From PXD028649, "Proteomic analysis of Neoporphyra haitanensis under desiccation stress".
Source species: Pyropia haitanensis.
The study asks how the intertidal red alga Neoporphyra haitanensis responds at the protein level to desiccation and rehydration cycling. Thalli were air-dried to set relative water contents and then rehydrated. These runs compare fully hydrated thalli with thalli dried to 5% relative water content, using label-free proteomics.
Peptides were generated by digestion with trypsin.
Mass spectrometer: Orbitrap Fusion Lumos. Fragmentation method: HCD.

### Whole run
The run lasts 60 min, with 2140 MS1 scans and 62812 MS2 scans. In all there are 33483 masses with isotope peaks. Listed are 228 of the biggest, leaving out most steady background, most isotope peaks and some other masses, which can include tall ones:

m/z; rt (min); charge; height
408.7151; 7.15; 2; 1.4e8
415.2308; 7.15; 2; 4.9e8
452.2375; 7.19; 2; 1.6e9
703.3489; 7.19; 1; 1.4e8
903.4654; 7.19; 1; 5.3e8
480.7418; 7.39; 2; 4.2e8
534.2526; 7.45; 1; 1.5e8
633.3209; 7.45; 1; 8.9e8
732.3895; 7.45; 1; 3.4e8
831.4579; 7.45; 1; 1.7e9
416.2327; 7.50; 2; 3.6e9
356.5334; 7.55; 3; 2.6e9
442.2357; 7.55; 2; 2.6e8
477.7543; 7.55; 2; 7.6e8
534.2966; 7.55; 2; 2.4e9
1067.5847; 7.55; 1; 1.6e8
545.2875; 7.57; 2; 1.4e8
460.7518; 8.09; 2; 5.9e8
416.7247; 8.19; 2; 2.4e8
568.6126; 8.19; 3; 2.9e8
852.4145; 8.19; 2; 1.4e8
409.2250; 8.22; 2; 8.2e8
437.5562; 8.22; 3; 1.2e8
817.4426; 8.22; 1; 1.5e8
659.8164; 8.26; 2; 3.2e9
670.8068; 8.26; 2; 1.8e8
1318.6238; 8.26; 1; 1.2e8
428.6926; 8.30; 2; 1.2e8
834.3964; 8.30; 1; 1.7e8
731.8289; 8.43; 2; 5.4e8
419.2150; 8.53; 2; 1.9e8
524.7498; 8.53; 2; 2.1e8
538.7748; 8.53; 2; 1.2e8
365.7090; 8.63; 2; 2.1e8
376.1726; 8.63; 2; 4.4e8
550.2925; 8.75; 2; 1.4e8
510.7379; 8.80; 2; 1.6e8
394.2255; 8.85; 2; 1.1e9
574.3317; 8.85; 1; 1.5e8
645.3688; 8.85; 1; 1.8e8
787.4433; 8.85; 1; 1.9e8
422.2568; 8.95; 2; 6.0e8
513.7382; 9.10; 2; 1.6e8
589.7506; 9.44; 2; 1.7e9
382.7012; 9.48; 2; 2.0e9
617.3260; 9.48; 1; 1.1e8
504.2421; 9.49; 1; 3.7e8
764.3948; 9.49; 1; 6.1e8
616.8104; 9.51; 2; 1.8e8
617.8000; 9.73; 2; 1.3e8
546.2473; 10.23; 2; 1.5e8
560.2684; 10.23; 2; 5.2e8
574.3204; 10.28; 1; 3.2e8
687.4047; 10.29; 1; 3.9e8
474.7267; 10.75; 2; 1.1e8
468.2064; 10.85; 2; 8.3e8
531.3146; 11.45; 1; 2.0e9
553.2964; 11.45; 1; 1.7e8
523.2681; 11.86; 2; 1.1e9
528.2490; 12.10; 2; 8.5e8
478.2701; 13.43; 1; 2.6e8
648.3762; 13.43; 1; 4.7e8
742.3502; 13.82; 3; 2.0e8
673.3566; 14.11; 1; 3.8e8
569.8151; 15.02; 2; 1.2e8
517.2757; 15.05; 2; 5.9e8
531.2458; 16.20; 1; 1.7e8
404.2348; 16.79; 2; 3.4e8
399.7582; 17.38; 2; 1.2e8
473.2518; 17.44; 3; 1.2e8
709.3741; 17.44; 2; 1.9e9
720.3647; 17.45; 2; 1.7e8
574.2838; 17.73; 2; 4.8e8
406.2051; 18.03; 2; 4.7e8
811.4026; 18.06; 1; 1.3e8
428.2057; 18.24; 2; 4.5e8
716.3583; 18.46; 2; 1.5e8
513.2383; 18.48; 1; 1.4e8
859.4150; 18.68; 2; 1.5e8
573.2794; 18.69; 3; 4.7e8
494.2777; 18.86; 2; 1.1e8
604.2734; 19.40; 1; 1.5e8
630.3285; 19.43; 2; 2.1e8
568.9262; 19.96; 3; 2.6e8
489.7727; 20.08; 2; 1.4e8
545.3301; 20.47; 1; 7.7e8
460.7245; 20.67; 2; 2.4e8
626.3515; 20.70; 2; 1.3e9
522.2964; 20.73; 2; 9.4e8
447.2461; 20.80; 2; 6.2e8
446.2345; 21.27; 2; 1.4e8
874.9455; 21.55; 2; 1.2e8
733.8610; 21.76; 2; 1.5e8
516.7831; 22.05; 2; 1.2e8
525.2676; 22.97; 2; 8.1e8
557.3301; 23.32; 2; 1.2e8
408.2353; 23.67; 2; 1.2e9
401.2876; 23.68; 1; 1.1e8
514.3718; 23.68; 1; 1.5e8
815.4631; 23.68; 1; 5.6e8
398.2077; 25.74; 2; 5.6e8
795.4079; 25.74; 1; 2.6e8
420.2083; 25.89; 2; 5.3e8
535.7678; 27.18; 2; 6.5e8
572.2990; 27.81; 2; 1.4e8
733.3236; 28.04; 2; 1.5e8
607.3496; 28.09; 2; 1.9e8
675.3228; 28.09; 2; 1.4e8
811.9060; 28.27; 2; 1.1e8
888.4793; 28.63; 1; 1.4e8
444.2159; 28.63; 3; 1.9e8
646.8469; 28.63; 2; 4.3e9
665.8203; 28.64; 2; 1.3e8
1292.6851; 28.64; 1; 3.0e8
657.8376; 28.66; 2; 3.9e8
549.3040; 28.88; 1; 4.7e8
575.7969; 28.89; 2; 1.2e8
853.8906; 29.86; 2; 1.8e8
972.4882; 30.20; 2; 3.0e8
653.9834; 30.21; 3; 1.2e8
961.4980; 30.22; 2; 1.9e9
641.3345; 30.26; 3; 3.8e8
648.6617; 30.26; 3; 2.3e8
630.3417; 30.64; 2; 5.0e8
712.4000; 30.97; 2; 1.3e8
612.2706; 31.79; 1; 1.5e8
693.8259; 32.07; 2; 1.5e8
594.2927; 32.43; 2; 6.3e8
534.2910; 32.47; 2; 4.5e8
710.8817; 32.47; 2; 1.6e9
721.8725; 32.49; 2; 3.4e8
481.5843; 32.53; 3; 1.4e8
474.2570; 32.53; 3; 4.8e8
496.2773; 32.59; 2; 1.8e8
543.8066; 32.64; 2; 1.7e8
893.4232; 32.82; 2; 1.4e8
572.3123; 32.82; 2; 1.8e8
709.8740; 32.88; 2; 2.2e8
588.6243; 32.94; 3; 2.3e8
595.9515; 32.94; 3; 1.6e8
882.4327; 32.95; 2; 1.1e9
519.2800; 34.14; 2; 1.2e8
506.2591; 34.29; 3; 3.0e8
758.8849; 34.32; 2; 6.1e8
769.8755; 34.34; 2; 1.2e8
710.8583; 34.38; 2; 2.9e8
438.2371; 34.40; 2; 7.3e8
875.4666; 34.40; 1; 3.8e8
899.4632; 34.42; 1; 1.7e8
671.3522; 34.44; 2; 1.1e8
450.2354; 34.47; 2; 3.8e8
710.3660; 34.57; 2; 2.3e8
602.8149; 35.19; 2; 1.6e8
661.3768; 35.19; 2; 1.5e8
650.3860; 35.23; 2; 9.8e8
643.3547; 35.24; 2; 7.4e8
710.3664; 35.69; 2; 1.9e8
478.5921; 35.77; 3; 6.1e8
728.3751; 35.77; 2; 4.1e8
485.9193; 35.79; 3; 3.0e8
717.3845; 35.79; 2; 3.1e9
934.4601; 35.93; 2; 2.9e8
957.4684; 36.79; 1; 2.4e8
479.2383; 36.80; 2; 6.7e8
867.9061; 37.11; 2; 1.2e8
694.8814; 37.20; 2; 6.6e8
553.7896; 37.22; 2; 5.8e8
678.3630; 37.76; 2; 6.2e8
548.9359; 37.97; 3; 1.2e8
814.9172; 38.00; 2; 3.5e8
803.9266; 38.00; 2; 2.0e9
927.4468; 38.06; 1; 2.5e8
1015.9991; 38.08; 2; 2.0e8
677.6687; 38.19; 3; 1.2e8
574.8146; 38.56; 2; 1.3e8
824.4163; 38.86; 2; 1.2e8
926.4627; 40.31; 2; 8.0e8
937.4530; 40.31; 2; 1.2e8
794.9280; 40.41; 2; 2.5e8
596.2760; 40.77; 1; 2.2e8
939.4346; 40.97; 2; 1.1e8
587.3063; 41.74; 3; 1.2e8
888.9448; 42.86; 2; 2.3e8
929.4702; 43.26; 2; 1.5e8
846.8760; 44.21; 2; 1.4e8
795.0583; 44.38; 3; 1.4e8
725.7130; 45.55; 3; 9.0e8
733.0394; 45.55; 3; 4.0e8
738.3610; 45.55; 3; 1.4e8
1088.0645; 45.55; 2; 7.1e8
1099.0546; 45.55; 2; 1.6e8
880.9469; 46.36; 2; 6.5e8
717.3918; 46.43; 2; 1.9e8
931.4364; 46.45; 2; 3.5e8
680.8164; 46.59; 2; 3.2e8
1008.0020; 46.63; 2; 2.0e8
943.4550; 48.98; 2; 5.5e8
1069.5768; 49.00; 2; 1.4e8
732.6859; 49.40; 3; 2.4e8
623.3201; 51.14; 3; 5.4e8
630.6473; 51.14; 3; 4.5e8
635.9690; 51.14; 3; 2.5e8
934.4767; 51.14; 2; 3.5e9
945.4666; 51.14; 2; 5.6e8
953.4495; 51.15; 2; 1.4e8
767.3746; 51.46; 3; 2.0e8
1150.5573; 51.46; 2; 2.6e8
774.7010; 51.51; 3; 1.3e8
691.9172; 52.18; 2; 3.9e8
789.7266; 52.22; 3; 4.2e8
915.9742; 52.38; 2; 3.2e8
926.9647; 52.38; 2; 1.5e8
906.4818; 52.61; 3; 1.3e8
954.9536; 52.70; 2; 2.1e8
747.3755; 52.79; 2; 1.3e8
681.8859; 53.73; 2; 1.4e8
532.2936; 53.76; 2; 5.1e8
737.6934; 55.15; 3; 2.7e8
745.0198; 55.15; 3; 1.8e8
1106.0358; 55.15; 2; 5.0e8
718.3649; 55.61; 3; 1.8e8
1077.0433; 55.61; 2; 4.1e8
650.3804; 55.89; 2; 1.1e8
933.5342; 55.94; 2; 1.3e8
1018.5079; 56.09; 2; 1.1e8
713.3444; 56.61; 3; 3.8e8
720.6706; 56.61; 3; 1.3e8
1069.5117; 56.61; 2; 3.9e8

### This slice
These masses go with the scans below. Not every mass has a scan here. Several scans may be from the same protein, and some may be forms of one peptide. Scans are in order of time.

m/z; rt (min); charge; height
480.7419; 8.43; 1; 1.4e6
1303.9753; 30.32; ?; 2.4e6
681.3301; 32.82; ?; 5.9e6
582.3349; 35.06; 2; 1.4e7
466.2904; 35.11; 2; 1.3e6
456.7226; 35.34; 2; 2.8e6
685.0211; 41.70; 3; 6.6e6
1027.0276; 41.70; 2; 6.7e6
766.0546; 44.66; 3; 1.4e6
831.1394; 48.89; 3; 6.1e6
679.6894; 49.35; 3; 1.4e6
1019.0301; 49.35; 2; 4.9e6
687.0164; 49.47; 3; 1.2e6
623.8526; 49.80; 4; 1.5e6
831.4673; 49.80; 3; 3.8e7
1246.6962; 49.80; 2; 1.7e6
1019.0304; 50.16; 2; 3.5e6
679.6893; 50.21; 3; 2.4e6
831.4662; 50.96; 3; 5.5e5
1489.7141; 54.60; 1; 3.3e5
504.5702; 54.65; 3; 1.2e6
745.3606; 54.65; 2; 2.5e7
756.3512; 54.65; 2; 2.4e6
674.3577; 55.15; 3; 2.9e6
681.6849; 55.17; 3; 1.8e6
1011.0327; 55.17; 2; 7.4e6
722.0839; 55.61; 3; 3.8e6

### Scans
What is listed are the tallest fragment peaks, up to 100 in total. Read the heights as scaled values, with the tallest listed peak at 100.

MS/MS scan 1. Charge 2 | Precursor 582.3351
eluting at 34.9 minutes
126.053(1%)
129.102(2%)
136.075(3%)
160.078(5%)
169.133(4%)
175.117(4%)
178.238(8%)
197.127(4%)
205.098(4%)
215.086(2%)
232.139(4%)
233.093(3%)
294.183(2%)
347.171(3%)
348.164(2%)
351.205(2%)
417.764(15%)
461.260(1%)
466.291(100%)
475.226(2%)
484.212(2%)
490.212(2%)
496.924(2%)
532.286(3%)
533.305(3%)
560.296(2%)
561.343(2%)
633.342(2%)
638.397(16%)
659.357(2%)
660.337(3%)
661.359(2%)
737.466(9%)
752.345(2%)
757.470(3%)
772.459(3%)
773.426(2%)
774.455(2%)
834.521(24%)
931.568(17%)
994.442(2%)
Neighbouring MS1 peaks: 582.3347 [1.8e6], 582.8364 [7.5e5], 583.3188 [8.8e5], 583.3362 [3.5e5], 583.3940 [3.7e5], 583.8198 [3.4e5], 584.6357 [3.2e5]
Rank 1: MTPPVGPLPVR (near certain)
Source protein: Carbonic anhydrase (A0A075WUA8, Pyropia haitanensis)
Assigned peaks:
169.133 → int(PV-CO)
175.117 → y1
197.127 → int(PV)
205.098 → a2
215.086 → b2-H2O
233.093 → b2
294.183 → int(PPV)
351.205 → int(PPVG)
417.764 → y8++
466.291 → y9++
638.397 → y6
737.466 → y7
834.521 → y8
931.568 → y9

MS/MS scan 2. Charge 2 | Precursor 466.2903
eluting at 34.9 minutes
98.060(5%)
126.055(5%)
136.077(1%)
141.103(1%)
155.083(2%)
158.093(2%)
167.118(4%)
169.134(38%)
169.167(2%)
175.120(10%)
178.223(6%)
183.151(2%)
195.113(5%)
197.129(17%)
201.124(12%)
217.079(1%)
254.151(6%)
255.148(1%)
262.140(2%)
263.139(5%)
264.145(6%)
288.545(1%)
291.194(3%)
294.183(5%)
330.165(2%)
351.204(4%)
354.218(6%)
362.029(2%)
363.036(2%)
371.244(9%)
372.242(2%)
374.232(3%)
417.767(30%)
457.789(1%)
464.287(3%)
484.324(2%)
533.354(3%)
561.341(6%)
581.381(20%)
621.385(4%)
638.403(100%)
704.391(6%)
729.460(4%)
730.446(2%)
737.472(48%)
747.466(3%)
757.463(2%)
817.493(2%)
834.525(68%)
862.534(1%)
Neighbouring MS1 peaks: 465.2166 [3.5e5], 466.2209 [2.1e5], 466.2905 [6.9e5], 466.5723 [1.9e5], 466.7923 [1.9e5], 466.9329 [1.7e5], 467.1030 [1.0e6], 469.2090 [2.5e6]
Compared with scan 1, this peptide measures about 232.09 Da lighter. Shared peaks include that scan's y1, y6, y7, y8 and y8++.
Rank 1: PPVGPLPVR (near certain)
Source protein: Carbonic anhydrase (A0A075WUA8, Pyropia haitanensis)
Assigned peaks:
155.083 → int(GP)
158.093 → y1-NH3
167.118 → a2
169.134 → int(PV-CO)
175.120 → y1
195.113 → b2
197.129 → int(PV)
254.151 → int(PVG)
291.194 → y5++
294.183 → b3
351.204 → b4
354.218 → y3-NH3
371.244 → y3
417.767 → y8++
464.287 → int(PVGPL)
484.324 → y4
561.341 → b6
581.381 → y5
638.403 → y6
737.472 → y7
757.463 → b8
817.493 → y8-NH3
834.525 → y8

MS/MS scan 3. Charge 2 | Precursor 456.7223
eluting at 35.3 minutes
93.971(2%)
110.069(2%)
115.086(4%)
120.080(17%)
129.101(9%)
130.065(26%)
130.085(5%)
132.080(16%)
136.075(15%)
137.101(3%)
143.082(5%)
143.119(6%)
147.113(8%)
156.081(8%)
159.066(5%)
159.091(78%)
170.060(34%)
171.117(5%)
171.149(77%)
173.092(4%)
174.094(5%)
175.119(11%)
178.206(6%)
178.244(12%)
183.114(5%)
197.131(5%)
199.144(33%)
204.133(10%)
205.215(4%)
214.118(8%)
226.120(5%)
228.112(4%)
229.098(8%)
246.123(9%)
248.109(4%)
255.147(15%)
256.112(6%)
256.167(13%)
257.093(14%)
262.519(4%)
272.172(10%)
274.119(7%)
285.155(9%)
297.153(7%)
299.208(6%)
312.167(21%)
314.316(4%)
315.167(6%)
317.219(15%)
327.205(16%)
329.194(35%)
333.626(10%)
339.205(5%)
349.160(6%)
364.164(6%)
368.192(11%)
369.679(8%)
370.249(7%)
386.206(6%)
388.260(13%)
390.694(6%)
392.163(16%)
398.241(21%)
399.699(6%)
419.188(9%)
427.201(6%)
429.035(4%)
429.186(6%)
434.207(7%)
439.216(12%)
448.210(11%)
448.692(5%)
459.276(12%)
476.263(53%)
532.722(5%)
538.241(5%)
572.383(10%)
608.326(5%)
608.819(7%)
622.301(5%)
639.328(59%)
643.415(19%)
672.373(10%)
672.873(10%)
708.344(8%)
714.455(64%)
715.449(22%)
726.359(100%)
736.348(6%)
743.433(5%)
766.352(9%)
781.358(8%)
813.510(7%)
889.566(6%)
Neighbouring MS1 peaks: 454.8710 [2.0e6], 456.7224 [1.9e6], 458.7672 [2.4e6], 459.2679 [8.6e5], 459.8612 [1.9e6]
Rank 1: WSYFGPR (near certain)
Source protein: Carbonic anhydrase (A0A075WUA8, Pyropia haitanensis)
Assigned peaks:
120.080 → imm F
136.075 → imm Y
159.091 → imm W
175.119 → y1
246.123 → a2
255.147 → y2-NH3
272.172 → y2
274.119 → b2
312.167 → y3-NH3
329.194 → y3
448.210 → prec-NH3++
476.263 → y4
622.301 → y5-NH3
639.328 → y5
708.344 → y6-H2O
726.359 → y6

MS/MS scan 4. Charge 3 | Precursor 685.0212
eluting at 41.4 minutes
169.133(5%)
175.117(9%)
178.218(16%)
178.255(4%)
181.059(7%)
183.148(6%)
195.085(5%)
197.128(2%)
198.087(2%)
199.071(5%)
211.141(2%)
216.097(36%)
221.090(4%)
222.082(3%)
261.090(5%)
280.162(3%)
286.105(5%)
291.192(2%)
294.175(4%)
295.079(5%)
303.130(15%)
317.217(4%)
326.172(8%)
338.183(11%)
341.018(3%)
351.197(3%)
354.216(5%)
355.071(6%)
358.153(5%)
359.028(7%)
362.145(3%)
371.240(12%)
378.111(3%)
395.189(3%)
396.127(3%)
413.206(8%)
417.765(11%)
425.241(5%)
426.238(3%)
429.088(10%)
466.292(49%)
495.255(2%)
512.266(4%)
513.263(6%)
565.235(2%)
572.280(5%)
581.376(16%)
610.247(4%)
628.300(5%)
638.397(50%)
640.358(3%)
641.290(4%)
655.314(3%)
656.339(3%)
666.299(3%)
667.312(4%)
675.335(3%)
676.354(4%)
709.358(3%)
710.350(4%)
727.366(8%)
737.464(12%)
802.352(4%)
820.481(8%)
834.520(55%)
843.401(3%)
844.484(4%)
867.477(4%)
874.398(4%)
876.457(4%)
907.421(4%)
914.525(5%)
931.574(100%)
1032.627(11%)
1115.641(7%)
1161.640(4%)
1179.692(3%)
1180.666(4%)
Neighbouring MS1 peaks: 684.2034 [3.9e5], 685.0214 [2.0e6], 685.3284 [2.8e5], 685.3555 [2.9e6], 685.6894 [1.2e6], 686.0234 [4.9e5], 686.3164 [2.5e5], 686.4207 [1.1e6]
Against scan 1, this peptide measures about 889.39 Da heavier. Recurring here: scan 1's y1, y6, y7, y8, y8++, y9 and y9++.
Rank 1: SQSPIDVM[Oxidation]M[Oxidation]TPPVGPLPVR (near certain)
Source protein: Carbonic anhydrase (A0A075WUA8, Pyropia haitanensis)
Assigned peaks:
169.133 → int(PV-CO)
175.117 → y1
197.128 → int(PV)
198.087 → b2-H2O
199.071 → b2-NH3
216.097 → b2
286.105 → b3-NH3
291.192 → y5++
295.079 → int(M[Oxidation]M[Oxidation])
303.130 → b3
326.172 → int(PID)
354.216 → y3-NH3
371.240 → y3
396.127 → int(M[Oxidation]M[Oxidation]T)
413.206 → int(SPID)
417.765 → y8++
425.241 → int(PIDV)
426.238 → int(QSPI)
466.292 → y9++
495.255 → b5-H2O
513.263 → b5
581.376 → y5
628.300 → b6
638.397 → y6
709.358 → b7-H2O
727.366 → b7
737.464 → y7
834.520 → y8
874.398 → b8
931.574 → y9
1032.627 → y10
1161.640 → y11-H2O

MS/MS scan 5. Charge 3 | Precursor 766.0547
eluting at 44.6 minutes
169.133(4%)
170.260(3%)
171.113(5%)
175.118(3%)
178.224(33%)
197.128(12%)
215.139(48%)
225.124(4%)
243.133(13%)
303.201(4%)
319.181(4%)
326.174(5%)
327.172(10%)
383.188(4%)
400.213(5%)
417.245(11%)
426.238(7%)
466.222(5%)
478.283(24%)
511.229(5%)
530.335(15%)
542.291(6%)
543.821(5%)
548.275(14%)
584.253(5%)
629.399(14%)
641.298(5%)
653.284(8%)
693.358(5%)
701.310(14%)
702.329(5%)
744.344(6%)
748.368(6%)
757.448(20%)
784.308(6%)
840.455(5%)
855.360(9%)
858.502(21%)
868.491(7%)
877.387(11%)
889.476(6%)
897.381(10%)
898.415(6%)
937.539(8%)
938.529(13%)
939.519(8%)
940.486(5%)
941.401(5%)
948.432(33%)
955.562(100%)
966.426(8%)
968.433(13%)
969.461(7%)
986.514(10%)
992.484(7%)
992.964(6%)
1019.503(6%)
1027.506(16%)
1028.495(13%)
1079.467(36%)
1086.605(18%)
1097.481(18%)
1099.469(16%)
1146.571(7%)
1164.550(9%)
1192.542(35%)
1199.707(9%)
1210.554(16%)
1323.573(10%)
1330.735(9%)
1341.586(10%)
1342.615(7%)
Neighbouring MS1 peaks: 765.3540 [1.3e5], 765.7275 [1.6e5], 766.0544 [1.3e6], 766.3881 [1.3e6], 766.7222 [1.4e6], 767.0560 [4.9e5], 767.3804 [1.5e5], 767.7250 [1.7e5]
Rank 1: ELASQNDHAMLMPTQVLNGVK (near certain)
Source protein: Carbonic anhydrase (A0A075WUA8, Pyropia haitanensis)
Assigned peaks:
215.139 → a2
225.124 → b2-H2O
243.133 → b2
303.201 → y3
383.188 → b4-H2O
400.213 → y4-NH3
417.245 → y4
478.283 → y9++
530.335 → y5
629.399 → y6
757.448 → y7
858.502 → y8
877.387 → b8-H2O
937.539 → y9-H2O
938.529 → y9-NH3
948.432 → b9-H2O
955.562 → y9
966.426 → b9
1027.506 → y19++
1079.467 → b10-H2O
1086.605 → y10
1097.481 → b10
1192.542 → b11-H2O
1210.554 → b11
1323.573 → b12-H2O
1330.735 → y12
1341.586 → b12

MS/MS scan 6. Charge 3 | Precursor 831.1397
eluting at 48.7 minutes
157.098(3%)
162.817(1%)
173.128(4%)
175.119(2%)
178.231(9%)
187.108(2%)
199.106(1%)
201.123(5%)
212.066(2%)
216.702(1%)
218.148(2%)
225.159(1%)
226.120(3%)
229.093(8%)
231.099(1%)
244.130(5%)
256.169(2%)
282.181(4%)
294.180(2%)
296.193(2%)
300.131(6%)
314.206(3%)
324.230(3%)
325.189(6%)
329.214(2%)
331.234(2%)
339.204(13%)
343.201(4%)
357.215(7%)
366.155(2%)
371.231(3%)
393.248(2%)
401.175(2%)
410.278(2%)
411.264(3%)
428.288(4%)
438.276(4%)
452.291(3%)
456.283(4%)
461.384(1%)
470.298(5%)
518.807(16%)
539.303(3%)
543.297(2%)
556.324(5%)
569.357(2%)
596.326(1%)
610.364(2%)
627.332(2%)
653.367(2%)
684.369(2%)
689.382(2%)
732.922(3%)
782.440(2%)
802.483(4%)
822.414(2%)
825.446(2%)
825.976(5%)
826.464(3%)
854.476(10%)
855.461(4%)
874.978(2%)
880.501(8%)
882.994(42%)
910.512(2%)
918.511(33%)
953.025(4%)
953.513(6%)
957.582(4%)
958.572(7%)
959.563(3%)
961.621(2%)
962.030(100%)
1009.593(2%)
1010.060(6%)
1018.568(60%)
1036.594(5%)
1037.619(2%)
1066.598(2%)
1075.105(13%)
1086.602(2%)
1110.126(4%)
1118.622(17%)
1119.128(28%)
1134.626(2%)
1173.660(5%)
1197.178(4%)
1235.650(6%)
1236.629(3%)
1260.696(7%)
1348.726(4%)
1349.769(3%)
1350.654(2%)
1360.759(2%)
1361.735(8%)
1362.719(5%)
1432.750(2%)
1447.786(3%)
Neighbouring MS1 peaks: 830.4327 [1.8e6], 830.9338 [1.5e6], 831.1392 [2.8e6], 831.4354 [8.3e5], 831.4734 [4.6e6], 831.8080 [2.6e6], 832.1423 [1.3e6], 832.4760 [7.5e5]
Rank 1: VGVSLLSAGGSVVLTDRPVQPLNGR (near certain)
Source protein: Carbonic anhydrase (A0A075WUA8, Pyropia haitanensis)
Assigned peaks:
157.098 → b2
173.128 → int(SL-CO)
175.119 → y1
187.108 → int(VS)
201.123 → int(SL)
226.120 → int(QP)
244.130 → int(GVS)
256.169 → b3
314.206 → int(SLL)
325.189 → b4-H2O
339.204 → int(QPL)
343.201 → b4
357.215 → int(GVSL)
428.288 → a5
438.276 → b5-H2O
456.283 → b5
518.807 → y9++
539.303 → y5-NH3
556.324 → y5
569.357 → b6
684.369 → y6
732.922 → y13++
782.440 → y14++
825.446 → prec-NH3+++
825.976 → y15++
854.476 → y16++
880.501 → y8
882.994 → y17++
910.512 → b11-H2O
918.511 → y18++
953.025 → y19-H2O++
953.513 → y19-NH3++
962.030 → y19++
1010.060 → y20-NH3++
1018.568 → y20++
1036.594 → y9
1066.598 → y21-NH3++
1075.105 → y21++
1110.126 → y22-NH3++
1118.622 → y22++
1119.128 → y22++ M+1
1235.650 → y11-NH3
1348.726 → y12-NH3
1447.786 → y13-NH3

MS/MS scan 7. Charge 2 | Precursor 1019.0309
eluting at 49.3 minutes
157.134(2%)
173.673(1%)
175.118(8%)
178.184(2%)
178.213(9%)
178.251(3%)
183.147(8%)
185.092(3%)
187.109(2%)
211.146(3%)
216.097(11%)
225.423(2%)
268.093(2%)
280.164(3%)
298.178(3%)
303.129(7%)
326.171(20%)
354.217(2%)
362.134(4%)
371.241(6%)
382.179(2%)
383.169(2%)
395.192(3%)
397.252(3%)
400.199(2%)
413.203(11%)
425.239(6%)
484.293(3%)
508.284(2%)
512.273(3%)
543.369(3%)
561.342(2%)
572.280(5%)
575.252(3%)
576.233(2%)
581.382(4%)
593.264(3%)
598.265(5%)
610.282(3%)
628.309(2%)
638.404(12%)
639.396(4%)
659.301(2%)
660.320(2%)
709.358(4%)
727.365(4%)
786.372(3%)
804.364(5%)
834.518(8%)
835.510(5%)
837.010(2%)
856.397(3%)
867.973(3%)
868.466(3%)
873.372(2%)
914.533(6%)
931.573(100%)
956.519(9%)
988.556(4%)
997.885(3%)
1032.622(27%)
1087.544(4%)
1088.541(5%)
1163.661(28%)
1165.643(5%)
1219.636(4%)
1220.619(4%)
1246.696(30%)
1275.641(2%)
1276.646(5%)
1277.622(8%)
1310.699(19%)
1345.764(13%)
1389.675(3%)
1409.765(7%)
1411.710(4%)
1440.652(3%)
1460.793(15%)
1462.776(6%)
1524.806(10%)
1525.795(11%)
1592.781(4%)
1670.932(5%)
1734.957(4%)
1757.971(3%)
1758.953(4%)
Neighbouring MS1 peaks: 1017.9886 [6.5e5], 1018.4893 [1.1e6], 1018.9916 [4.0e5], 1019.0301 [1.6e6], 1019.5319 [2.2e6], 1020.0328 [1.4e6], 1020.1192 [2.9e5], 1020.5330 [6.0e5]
Against scan 4, the neutral mass is about 15.99 Da lighter. Recurring here: that scan's b7, y1, y3, y5, y6, y8, y9 and y10.
Rank 1: SQSPIDVM[Oxidation]MTPPVGPLPVR (near certain)
Source protein: Carbonic anhydrase (A0A075WUA8, Pyropia haitanensis)
Assigned peaks:
175.118 → y1
185.092 → int(SP)
211.146 → int(PI)
216.097 → b2
280.164 → int(SPI-H2O)
298.178 → int(SPI)
303.129 → b3
326.171 → int(PID)
354.217 → y3-NH3
371.241 → y3
382.179 → b4-H2O
413.203 → int(SPID)
425.239 → int(PIDV)
561.342 → int(PPVGPL)
572.280 → int(PIDVM[Oxidation])
581.382 → y5
610.282 → b6-H2O
638.404 → y6
709.358 → b7-H2O
727.365 → b7
834.518 → y8
856.397 → b8-H2O
867.973 → y16++
914.533 → y9-NH3
931.573 → y9
1032.622 → y10
1163.661 → y11
1246.696 → y12-CH4SO
1310.699 → y12
1345.764 → y13-CH4SO
1409.765 → y13
1460.793 → y14-CH4SO
1524.806 → y14
1670.932 → y16-CH4SO
1734.957 → y16
1757.971 → y17-CH4SO

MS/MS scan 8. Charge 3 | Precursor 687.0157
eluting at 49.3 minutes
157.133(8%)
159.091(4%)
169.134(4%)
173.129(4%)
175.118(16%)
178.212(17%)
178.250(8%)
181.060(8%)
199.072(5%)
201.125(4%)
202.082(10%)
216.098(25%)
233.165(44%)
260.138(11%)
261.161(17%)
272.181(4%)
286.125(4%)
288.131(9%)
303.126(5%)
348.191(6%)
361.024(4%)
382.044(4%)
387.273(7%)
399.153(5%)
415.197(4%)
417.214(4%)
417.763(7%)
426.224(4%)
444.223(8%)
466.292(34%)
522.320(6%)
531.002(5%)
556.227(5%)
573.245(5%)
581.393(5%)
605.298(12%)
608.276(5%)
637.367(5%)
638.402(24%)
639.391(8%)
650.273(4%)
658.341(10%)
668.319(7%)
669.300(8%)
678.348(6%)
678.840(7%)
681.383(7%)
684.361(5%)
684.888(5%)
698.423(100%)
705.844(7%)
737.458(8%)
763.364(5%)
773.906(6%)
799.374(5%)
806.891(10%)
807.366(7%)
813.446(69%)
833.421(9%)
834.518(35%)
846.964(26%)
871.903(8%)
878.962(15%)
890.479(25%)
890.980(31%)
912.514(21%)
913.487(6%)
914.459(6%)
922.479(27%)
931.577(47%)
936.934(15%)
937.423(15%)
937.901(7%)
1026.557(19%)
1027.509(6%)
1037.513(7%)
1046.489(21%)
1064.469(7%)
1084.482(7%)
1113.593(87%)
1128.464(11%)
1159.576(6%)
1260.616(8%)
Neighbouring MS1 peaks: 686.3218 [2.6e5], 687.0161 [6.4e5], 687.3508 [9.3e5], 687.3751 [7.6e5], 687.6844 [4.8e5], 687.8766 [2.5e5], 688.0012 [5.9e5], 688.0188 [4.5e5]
Rank 1: SQSPIDVM[Oxidation]MTPPVGPLPVR plus a sodium ion in place of a proton (+21.982 Da), site not determined (toss-up) or SQSPIDVMM[Oxidation]TPPVGPLPVR with a sodium ion in place of a proton (+21.982 Da); the site is not settled (toss-up)
Source protein: Carbonic anhydrase (A0A075WUA8, Pyropia haitanensis)
Assigned peaks (best match):
175.118 → y1
199.072 → b2-NH3
216.098 → b2
303.126 → b3
417.763 → y8++
466.292 → y9++
638.402 → y6
650.273 → b6
737.458 → y7
773.906 → y14++
834.518 → y8
846.964 → y16-CH4SO++
878.962 → y16++
890.479 → y17-CH4SO++
890.980 → y17-CH4SO++ M+1
913.487 → y17-H2O++
922.479 → y17++
931.577 → y9
1064.469 → b10-CH4SO
1128.464 → b10

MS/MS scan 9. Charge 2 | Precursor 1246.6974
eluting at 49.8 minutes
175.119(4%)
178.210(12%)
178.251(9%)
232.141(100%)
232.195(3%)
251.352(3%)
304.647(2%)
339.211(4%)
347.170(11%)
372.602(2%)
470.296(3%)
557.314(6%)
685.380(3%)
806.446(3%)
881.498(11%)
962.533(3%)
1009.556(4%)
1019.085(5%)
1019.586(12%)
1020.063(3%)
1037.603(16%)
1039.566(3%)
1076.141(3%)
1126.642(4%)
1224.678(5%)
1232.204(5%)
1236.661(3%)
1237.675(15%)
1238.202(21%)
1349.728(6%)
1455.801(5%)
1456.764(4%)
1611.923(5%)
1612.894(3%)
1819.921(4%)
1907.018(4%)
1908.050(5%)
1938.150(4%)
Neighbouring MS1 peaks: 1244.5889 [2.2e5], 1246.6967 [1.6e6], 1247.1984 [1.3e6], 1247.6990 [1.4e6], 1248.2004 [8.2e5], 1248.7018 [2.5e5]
Relative to scan 6, the neutral mass is about 0.98 Da heavier. Shared peaks include that scan's y1. Shifted by that mass, divided by the ion's charge: that scan's y5 to 557.314, y8 to 881.498, y19++ to 962.533.
Rank 1: VGVSLLSAGGSVVLTDRPVQPLN[Deamidated]GR (very likely)
Source protein: Carbonic anhydrase (A0A075WUA8, Pyropia haitanensis)
Assigned peaks:
175.119 → y1
232.141 → y2
347.170 → y3
557.314 → y5
685.380 → y6
806.446 → b17++
881.498 → y8
962.533 → y19++
1009.556 → b12-H2O
1019.085 → y20++
1037.603 → y9
1126.642 → b13
1236.661 → y11-NH3
1237.675 → prec-H2O++
1238.202 → prec-NH3++
1349.728 → y12-NH3
1455.801 → b16
1611.923 → b17
1907.018 → y19-NH3

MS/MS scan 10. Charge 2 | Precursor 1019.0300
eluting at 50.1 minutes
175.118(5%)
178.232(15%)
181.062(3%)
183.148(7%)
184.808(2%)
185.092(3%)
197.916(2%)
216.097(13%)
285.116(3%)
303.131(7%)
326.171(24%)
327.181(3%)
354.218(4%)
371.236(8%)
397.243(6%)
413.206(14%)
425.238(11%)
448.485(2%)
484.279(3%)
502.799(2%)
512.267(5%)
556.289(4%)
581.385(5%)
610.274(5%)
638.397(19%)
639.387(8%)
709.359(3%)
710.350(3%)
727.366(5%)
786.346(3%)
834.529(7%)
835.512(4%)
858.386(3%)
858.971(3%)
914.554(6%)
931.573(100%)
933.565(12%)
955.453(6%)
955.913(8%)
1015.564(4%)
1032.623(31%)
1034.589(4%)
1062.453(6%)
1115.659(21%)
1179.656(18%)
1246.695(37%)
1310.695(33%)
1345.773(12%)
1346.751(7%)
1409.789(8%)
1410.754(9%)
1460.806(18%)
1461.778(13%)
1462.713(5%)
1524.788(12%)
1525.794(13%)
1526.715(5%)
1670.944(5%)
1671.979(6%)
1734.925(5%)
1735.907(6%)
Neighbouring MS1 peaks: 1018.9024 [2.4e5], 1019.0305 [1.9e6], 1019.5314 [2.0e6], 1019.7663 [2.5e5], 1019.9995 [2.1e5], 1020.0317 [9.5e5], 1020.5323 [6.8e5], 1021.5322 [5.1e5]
The same precursor as scan 7. A modification may sit on another residue here, which would move the fragments between the two sites. The peaks in common include scan 7's y6, y8, y9, y10, y12, y13, y14 and y16.
Rank 1: SQSPIDVMM[Oxidation]TPPVGPLPVR (near certain)
Source protein: Carbonic anhydrase (A0A075WUA8, Pyropia haitanensis)
Assigned peaks:
175.118 → y1
185.092 → int(SP)
216.097 → b2
285.116 → b3-H2O
303.131 → b3
326.171 → int(PID)
354.218 → y3-NH3
371.236 → y3
413.206 → int(SPID)
425.238 → int(PIDV)
581.385 → y5
610.274 → b6-H2O
638.397 → y6
709.359 → b7-H2O
727.366 → b7
834.529 → y8
858.386 → b8
858.971 → y16-H2O++
914.554 → y9-NH3
931.573 → y9
1032.623 → y10
1115.659 → y11-CH4SO
1179.656 → y11
1246.695 → y12-CH4SO
1310.695 → y12
1345.773 → y13-CH4SO
1409.789 → y13
1524.788 → y14
1525.794 → y14 M+1
1734.925 → y16

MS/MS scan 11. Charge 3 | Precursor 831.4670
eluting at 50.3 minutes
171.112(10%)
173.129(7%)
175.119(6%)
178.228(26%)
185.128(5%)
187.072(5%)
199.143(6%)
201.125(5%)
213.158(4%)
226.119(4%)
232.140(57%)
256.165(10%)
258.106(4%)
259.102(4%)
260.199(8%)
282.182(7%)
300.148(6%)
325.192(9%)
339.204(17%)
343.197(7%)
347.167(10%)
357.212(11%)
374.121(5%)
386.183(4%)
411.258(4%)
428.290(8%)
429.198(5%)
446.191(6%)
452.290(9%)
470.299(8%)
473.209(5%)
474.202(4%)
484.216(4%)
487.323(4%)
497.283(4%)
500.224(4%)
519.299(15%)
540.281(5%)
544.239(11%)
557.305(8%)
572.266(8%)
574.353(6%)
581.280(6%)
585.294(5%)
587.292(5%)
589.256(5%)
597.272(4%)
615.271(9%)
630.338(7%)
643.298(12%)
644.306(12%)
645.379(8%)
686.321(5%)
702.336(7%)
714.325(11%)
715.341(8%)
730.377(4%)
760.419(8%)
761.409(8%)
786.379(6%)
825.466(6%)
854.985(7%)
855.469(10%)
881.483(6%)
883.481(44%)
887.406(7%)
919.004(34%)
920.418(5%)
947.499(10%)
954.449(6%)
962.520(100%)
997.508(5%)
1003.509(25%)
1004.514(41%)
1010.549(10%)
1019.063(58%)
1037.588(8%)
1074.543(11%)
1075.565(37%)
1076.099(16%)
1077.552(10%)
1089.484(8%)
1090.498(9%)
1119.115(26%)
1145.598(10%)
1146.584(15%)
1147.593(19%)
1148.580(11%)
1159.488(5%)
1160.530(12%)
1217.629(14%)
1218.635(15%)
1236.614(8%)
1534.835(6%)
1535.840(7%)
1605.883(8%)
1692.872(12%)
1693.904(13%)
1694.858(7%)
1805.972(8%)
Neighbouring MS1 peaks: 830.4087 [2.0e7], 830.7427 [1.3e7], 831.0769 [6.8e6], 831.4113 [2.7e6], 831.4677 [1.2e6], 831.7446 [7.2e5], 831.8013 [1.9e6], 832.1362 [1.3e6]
Same neutral mass as scan 9, in a different charge state. Shared peaks include scan 9's y1, y2, y3, y5, y8, y9, y19++ and y20++.
Rank 1: VGVSLLSAGGSVVLTDRPVQPLN[Deamidated]GR (near certain)
Source protein: Carbonic anhydrase (A0A075WUA8, Pyropia haitanensis)
Assigned peaks:
175.119 → y1
232.140 → y2
256.165 → b3
325.192 → b4-H2O
339.204 → int(QPL)
343.197 → b4
347.167 → y3
357.212 → int(GVSL)
519.299 → y9++
540.281 → y5-NH3
557.305 → y5
825.466 → prec-H2O+++
854.985 → b18++
881.483 → y8
883.481 → y17++
919.004 → y18++
962.520 → y19++
1010.549 → y20-NH3++
1019.063 → y20++
1037.588 → y9
1119.115 → y22++

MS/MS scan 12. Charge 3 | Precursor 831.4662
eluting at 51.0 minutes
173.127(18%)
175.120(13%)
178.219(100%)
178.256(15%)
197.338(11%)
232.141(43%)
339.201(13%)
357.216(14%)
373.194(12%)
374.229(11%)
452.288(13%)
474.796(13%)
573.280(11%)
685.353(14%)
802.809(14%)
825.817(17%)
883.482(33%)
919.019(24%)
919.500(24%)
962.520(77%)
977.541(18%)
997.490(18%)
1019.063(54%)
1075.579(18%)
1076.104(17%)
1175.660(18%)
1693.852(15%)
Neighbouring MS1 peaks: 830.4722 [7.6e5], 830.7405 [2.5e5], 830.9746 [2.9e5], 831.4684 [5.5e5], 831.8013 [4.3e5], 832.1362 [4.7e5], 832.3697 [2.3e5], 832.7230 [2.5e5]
Same precursor as scan 11. The peaks in common include that scan's y1, y2, y17++, y19++ and y20++.
Rank 1: VGVSLLSAGGSVVLTDRPVQPLN[Deamidated]GR (very likely)
Source protein: Carbonic anhydrase (A0A075WUA8, Pyropia haitanensis)
Assigned peaks:
175.120 → y1
232.141 → y2
339.201 → int(QPL)
357.216 → int(GVSL)
685.353 → y6
883.482 → y17++
962.520 → y19++
1019.063 → y20++

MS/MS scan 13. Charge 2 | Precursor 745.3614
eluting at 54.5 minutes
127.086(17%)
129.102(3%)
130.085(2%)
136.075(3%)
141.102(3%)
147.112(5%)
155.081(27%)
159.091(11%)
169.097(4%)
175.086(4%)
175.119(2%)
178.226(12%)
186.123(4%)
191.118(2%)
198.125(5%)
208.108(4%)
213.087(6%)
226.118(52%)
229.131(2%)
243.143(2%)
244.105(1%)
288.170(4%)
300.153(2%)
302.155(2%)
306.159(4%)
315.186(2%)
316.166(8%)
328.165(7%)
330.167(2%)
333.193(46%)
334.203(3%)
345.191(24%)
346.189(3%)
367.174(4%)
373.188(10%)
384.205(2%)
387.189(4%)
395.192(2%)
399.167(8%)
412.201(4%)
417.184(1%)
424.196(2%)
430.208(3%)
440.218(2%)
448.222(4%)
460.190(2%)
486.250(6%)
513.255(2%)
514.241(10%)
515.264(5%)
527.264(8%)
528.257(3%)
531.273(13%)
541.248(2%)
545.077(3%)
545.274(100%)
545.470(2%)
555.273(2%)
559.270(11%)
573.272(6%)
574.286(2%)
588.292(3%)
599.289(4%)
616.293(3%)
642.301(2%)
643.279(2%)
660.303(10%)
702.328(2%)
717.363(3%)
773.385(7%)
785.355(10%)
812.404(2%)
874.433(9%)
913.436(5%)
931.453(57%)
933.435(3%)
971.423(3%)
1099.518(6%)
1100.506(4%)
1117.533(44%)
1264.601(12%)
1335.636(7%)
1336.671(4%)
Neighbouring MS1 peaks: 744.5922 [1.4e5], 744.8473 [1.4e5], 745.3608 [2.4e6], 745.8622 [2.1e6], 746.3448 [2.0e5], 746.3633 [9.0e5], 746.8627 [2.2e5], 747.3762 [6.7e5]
Rank 1: GPAFWGTLDPDWK (near certain)
Source protein: Carbonic anhydrase (A0A075WUA8, Pyropia haitanensis)
Assigned peaks:
127.086 → a2
129.102 → y1-H2O
130.085 → y1-NH3
141.102 → int(PA-CO)
147.112 → y1
155.081 → b2
159.091 → imm W
169.097 → int(PA)
198.125 → a3
208.108 → b3-H2O
213.087 → int(DP)
226.118 → b3
316.166 → y2-NH3
330.167 → int(TLD)
333.193 → y2
345.191 → a4
373.188 → b4
387.189 → y6++
399.167 → int(PDW)
430.208 → y3-H2O
448.222 → y3
527.264 → y4-H2O
531.273 → a5
541.248 → b5-H2O
545.274 → y4
559.270 → b5
588.292 → a6
616.293 → b6
642.301 → y5-H2O
643.279 → y5-NH3
660.303 → y5
773.385 → y6
812.404 → b8-H2O
874.433 → y7
913.436 → y8-H2O
931.453 → y8
1099.518 → y9-H2O
1100.506 → y9-NH3
1117.533 → y9
1264.601 → y10
1335.636 → y11

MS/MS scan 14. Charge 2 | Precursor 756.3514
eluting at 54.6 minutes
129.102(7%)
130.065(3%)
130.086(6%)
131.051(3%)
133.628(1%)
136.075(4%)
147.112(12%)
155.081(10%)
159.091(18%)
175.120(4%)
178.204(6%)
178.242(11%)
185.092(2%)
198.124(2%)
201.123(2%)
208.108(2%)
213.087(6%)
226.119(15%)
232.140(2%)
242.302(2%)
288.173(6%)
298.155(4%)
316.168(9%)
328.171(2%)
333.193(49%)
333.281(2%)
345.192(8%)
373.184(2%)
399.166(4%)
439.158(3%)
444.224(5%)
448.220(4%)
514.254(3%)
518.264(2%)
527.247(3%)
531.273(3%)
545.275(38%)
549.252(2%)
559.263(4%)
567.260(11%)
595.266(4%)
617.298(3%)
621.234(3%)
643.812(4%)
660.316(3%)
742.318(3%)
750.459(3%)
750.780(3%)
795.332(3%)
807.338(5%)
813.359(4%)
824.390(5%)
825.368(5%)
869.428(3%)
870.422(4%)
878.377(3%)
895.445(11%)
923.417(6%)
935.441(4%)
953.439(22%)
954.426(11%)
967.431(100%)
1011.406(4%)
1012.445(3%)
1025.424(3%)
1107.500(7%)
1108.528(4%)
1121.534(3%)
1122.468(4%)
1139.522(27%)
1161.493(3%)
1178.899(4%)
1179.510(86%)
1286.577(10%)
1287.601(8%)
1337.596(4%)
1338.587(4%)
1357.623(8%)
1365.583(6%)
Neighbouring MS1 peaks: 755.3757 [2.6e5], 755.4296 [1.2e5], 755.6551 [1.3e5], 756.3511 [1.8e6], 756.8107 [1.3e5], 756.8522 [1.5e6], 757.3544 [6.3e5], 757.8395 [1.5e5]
Relative to scan 13, the neutral mass is about 21.98 Da heavier. The peaks in common include scan 13's b2, b3, b4, b5, y1, y2, y3 and y4. Shifted by that mass: scan 13's y8 to 953.439, y9 to 1139.522, y10 to 1286.577, y11 to 1357.623.
Rank 1: GPAFWGTLDPDWK, carrying a sodium ion in place of a proton (+21.982 Da) at an undetermined site (very likely)
Source protein: Carbonic anhydrase (A0A075WUA8, Pyropia haitanensis)
Assigned peaks:
129.102 → y1-H2O
130.086 → y1-NH3
147.112 → y1
155.081 → b2
159.091 → imm W
185.092 → int(PD-CO)
198.124 → a3
208.108 → b3-H2O
213.087 → int(PD)
226.119 → b3
316.168 → y2-NH3
333.193 → y2
345.192 → a4
373.184 → b4
399.166 → int(PDW)
448.220 → y3
531.273 → a5
545.275 → y4
559.263 → b5
660.316 → int(PAFWGT)
935.441 → y8-H2O
953.439 → y8
967.431 → b9
1122.468 → y9-NH3
1139.522 → y9
1161.493 → b11-H2O
1179.510 → b11
1286.577 → y10
1337.596 → a12
1357.623 → y11
1365.583 → b12

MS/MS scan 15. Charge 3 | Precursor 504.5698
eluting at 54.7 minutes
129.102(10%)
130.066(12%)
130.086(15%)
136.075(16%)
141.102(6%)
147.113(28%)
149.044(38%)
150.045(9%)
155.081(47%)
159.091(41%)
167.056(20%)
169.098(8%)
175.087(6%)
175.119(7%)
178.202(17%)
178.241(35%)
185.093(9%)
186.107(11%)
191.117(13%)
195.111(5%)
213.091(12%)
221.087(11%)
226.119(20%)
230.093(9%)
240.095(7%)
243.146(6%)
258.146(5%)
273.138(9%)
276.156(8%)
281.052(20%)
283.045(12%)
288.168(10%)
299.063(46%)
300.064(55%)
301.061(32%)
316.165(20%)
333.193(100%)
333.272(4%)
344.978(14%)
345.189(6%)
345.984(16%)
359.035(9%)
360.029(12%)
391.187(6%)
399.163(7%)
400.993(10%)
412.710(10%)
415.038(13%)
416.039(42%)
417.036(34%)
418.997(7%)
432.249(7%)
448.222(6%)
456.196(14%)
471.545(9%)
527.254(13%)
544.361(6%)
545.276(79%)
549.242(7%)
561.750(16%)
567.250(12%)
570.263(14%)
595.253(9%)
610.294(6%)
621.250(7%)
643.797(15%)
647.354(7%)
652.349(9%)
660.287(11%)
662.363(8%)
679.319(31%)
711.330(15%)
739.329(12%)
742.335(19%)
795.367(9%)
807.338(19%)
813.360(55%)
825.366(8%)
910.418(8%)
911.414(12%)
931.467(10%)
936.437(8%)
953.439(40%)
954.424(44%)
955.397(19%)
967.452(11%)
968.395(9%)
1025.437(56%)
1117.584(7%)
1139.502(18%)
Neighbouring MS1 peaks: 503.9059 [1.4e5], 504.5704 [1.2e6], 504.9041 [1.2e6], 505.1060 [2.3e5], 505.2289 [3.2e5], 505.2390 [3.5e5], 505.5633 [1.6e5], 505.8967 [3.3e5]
The same neutral mass as scan 14, in a different charge state and at about the same time. Recurring here: that scan's b2, b3, y1, y2, y3, y4, y8 and y9.
Rank 1: GPAFWGTLDPDWK + a sodium ion in place of a proton (+21.982 Da) (site open) (very likely)
Source protein: Carbonic anhydrase (A0A075WUA8, Pyropia haitanensis)
Assigned peaks:
129.102 → y1-H2O
130.086 → y1-NH3
147.113 → y1
155.081 → b2
159.091 → imm W
226.119 → b3
273.138 → y4++
316.165 → y2-NH3
333.193 → y2
448.222 → y3
527.254 → y4-H2O
545.276 → y4
561.750 → y9-NH3++
570.263 → y9++
643.797 → y10++
679.319 → y11++
795.367 → y6
953.439 → y8
1139.502 → y9

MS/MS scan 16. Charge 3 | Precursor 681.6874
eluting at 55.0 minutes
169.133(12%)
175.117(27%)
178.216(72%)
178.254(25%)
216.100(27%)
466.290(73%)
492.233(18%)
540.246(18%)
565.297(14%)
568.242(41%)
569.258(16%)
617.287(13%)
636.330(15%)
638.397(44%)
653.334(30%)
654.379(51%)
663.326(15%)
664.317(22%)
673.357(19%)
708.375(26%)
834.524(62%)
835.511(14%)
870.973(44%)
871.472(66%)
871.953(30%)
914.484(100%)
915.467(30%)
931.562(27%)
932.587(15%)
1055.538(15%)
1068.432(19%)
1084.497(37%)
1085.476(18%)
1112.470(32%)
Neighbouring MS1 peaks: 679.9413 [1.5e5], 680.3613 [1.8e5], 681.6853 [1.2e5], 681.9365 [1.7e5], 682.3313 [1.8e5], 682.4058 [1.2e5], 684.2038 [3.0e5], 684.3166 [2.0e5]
Rank 1: SQSPIDVMMTPPVGPLPVR and a sodium ion in place of a proton (+21.982 Da), position not fixed by the fragments (toss-up)
Source protein: Carbonic anhydrase (A0A075WUA8, Pyropia haitanensis), if the peptide is right
Assigned peaks:
175.117 → y1
216.100 → b2
466.290 → y9++
638.397 → y6
834.524 → y8
870.973 → y16++
871.472 → y16++ M+1
914.484 → y17++
931.562 → y9
1112.470 → b10

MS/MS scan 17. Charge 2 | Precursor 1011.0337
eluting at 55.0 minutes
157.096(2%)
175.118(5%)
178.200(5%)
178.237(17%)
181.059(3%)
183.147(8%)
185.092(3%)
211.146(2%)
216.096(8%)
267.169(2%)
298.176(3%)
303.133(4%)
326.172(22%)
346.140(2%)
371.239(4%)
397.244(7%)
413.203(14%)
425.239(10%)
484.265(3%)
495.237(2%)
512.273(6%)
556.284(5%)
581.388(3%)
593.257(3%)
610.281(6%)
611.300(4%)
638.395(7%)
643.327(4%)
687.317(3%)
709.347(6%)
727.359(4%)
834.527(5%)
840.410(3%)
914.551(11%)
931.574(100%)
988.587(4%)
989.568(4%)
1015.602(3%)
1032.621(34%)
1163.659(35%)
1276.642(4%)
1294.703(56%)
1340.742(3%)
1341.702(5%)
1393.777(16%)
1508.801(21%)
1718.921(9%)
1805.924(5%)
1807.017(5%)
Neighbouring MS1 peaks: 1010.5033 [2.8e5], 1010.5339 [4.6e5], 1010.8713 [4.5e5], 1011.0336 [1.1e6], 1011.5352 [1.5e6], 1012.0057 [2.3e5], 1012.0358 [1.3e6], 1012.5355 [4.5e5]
Against scan 10, the neutral mass is about 15.99 Da lighter. Shared peaks include scan 10's b7, y1, y3, y5, y6, y8, y9 and y10. Shifted by that mass: that scan's y11 to 1163.659, y12 to 1294.703, y13 to 1393.777, y14 to 1508.801, y16 to 1718.921.
Rank 1: SQSPIDVMMTPPVGPLPVR (near certain)
Source protein: Carbonic anhydrase (A0A075WUA8, Pyropia haitanensis)
Assigned peaks:
157.096 → int(VG)
175.118 → y1
183.147 → int(PI-CO)
185.092 → int(SP)
211.146 → int(PI)
216.096 → b2
298.176 → int(SPI)
303.133 → b3
326.172 → int(PID)
346.140 → int(DVM)
371.239 → y3
413.203 → int(SPID)
425.239 → int(PIDV)
556.284 → int(PIDVM)
581.388 → y5
610.281 → b6-H2O
638.395 → y6
687.317 → int(PIDVMM)
709.347 → b7-H2O
727.359 → b7
834.527 → y8
914.551 → y9-NH3
931.574 → y9
1015.602 → y10-NH3
1032.621 → y10
1163.659 → y11
1294.703 → y12
1393.777 → y13
1508.801 → y14
1718.921 → y16

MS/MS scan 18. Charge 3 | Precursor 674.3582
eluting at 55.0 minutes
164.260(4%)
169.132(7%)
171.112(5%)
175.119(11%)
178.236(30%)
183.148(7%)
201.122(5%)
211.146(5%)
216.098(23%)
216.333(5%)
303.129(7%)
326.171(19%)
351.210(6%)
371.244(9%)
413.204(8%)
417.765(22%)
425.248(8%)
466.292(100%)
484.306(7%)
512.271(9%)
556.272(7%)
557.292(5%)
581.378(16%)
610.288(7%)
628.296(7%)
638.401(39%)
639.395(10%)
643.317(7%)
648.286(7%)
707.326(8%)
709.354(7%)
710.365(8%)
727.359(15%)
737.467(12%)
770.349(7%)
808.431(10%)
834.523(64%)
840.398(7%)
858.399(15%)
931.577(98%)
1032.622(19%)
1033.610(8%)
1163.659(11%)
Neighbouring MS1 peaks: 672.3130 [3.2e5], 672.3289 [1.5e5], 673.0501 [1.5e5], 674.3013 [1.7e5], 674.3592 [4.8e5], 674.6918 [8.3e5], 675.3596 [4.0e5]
Same neutral mass as scan 17, at another charge and at about the same time. The peaks in common include scan 17's y1, y3, y5, y6, y8, y9, y10 and y11.
Rank 1: SQSPIDVMMTPPVGPLPVR (near certain)
Source protein: Carbonic anhydrase (A0A075WUA8, Pyropia haitanensis)
Assigned peaks:
175.119 → y1
183.148 → int(PI-CO)
211.146 → int(PI)
216.098 → b2
303.129 → b3
326.171 → int(PID)
371.244 → y3
413.204 → int(SPID)
417.765 → y8++
466.292 → y9++
581.378 → y5
610.288 → b6-H2O
628.296 → b6
638.401 → y6
709.354 → b7-H2O
727.359 → b7
737.467 → y7
834.523 → y8
840.398 → b8-H2O
858.399 → b8
931.577 → y9
1032.622 → y10
1163.659 → y11

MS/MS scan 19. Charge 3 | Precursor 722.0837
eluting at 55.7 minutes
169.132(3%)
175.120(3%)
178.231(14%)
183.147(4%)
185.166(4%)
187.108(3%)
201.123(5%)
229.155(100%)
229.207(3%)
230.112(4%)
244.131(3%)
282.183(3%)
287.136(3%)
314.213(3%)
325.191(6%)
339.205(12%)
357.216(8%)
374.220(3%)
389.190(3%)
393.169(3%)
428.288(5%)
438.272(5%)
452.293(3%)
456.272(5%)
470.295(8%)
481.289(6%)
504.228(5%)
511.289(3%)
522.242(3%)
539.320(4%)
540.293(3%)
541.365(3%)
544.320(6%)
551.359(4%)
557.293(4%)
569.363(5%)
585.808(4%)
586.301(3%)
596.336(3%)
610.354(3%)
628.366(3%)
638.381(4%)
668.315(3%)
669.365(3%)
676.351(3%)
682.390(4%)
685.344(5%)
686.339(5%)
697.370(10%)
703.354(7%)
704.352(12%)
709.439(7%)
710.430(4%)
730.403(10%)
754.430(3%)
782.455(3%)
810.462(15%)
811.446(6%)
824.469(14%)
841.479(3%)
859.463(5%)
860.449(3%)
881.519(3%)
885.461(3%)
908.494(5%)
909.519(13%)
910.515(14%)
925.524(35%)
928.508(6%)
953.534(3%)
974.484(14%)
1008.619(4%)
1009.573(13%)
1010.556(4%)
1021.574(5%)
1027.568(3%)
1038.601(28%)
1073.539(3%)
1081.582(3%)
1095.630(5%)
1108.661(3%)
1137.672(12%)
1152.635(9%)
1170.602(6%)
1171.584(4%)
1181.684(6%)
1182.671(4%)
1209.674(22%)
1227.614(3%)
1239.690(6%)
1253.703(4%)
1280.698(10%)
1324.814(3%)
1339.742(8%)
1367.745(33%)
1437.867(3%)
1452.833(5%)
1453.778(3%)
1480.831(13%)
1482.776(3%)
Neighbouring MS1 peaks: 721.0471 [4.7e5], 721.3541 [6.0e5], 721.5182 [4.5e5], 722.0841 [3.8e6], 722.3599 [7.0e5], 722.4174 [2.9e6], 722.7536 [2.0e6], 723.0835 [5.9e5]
Relative to scan 6, this peptide measures about 327.17 Da lighter. Recurring here: scan 6's b6. Shifted by that mass: that scan's y5 to 229.155 (y2 here), y9 to 709.439 (y6 here).
Rank 1: VGVSLLSAGGSVVLTDRPVQPL (very likely)
Source protein: Carbonic anhydrase (A0A075WUA8, Pyropia haitanensis)
Assigned peaks:
229.155 → y2
244.131 → int(GVS)
325.191 → b4-H2O
339.205 → y3-H2O
357.216 → y3
438.272 → b5-H2O
481.289 → int(RPVQ)
511.289 → y9-NH3++
551.359 → b6-H2O
569.363 → b6
610.354 → y11-NH3++
638.381 → b7-H2O
682.390 → y13-NH3++
709.439 → y6
824.469 → y7
841.479 → b10
908.494 → y8-NH3
910.515 → b11-H2O
925.524 → y8
928.508 → b11
1009.573 → b12-H2O
1021.574 → y9-NH3
1027.568 → b12
1038.601 → y9
1137.672 → y10

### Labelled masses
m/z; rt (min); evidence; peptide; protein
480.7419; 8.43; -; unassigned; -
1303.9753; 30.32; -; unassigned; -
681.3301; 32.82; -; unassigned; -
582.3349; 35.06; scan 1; MTPPVGPLPVR; Carbonic anhydrase (A0A075WUA8)
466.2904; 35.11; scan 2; PPVGPLPVR; Carbonic anhydrase (A0A075WUA8)
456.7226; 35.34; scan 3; WSYFGPR; Carbonic anhydrase (A0A075WUA8)
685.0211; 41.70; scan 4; SQSPIDVM[Oxidation]M[Oxidation]TPPVGPLPVR; Carbonic anhydrase (A0A075WUA8)
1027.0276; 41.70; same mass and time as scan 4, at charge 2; SQSPIDVM[Oxidation]M[Oxidation]TPPVGPLPVR; Carbonic anhydrase (A0A075WUA8)
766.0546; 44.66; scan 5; ELASQNDHAMLMPTQVLNGVK; Carbonic anhydrase (A0A075WUA8)
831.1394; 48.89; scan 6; VGVSLLSAGGSVVLTDRPVQPLNGR; Carbonic anhydrase (A0A075WUA8)
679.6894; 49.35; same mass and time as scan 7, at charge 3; SQSPIDVM[Oxidation]MTPPVGPLPVR; Carbonic anhydrase (A0A075WUA8)
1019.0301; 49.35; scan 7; SQSPIDVM[Oxidation]MTPPVGPLPVR; Carbonic anhydrase (A0A075WUA8)
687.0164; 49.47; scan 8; SQSPIDVM[Oxidation]MTPPVGPLPVR with a sodium ion in place of a proton (+21.982 Da) (unlocalised) (site uncertain); Carbonic anhydrase (A0A075WUA8)
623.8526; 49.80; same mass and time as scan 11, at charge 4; VGVSLLSAGGSVVLTDRPVQPLN[Deamidated]GR; Carbonic anhydrase (A0A075WUA8)
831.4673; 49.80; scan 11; VGVSLLSAGGSVVLTDRPVQPLN[Deamidated]GR; Carbonic anhydrase (A0A075WUA8)
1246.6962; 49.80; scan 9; VGVSLLSAGGSVVLTDRPVQPLN[Deamidated]GR; Carbonic anhydrase (A0A075WUA8)
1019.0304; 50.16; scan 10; SQSPIDVMM[Oxidation]TPPVGPLPVR; Carbonic anhydrase (A0A075WUA8)
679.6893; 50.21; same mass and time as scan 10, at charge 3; SQSPIDVMM[Oxidation]TPPVGPLPVR; Carbonic anhydrase (A0A075WUA8)
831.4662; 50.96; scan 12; VGVSLLSAGGSVVLTDRPVQPLN[Deamidated]GR; Carbonic anhydrase (A0A075WUA8)
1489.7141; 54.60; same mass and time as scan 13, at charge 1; GPAFWGTLDPDWK; Carbonic anhydrase (A0A075WUA8)
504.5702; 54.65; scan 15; GPAFWGTLDPDWK plus a sodium ion in place of a proton (+21.982 Da), site not determined; Carbonic anhydrase (A0A075WUA8)
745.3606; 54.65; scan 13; GPAFWGTLDPDWK; Carbonic anhydrase (A0A075WUA8)
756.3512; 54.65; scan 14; GPAFWGTLDPDWK and a sodium ion in place of a proton (+21.982 Da), position not fixed by the fragments; Carbonic anhydrase (A0A075WUA8)
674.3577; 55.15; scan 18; SQSPIDVMMTPPVGPLPVR; Carbonic anhydrase (A0A075WUA8)
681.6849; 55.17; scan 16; SQSPIDVMMTPPVGPLPVR, carrying a sodium ion in place of a proton (+21.982 Da) at an undetermined site (only a guess); Carbonic anhydrase (A0A075WUA8), if the peptide is right
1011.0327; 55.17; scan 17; SQSPIDVMMTPPVGPLPVR; Carbonic anhydrase (A0A075WUA8)
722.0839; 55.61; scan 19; VGVSLLSAGGSVVLTDRPVQPL; Carbonic anhydrase (A0A075WUA8)

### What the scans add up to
- Scans 1, 2, 3, 4, 5, 6, 7, 8, 9, 10, 11, 12, 13, 14, 15, 17, 18 and 19: 8 peptides of Carbonic anhydrase (A0A075WUA8, Pyropia haitanensis). These scans cover residues 42-61, 68-107 and 252-276 of its 287 residues. Scan 16 may belong here too.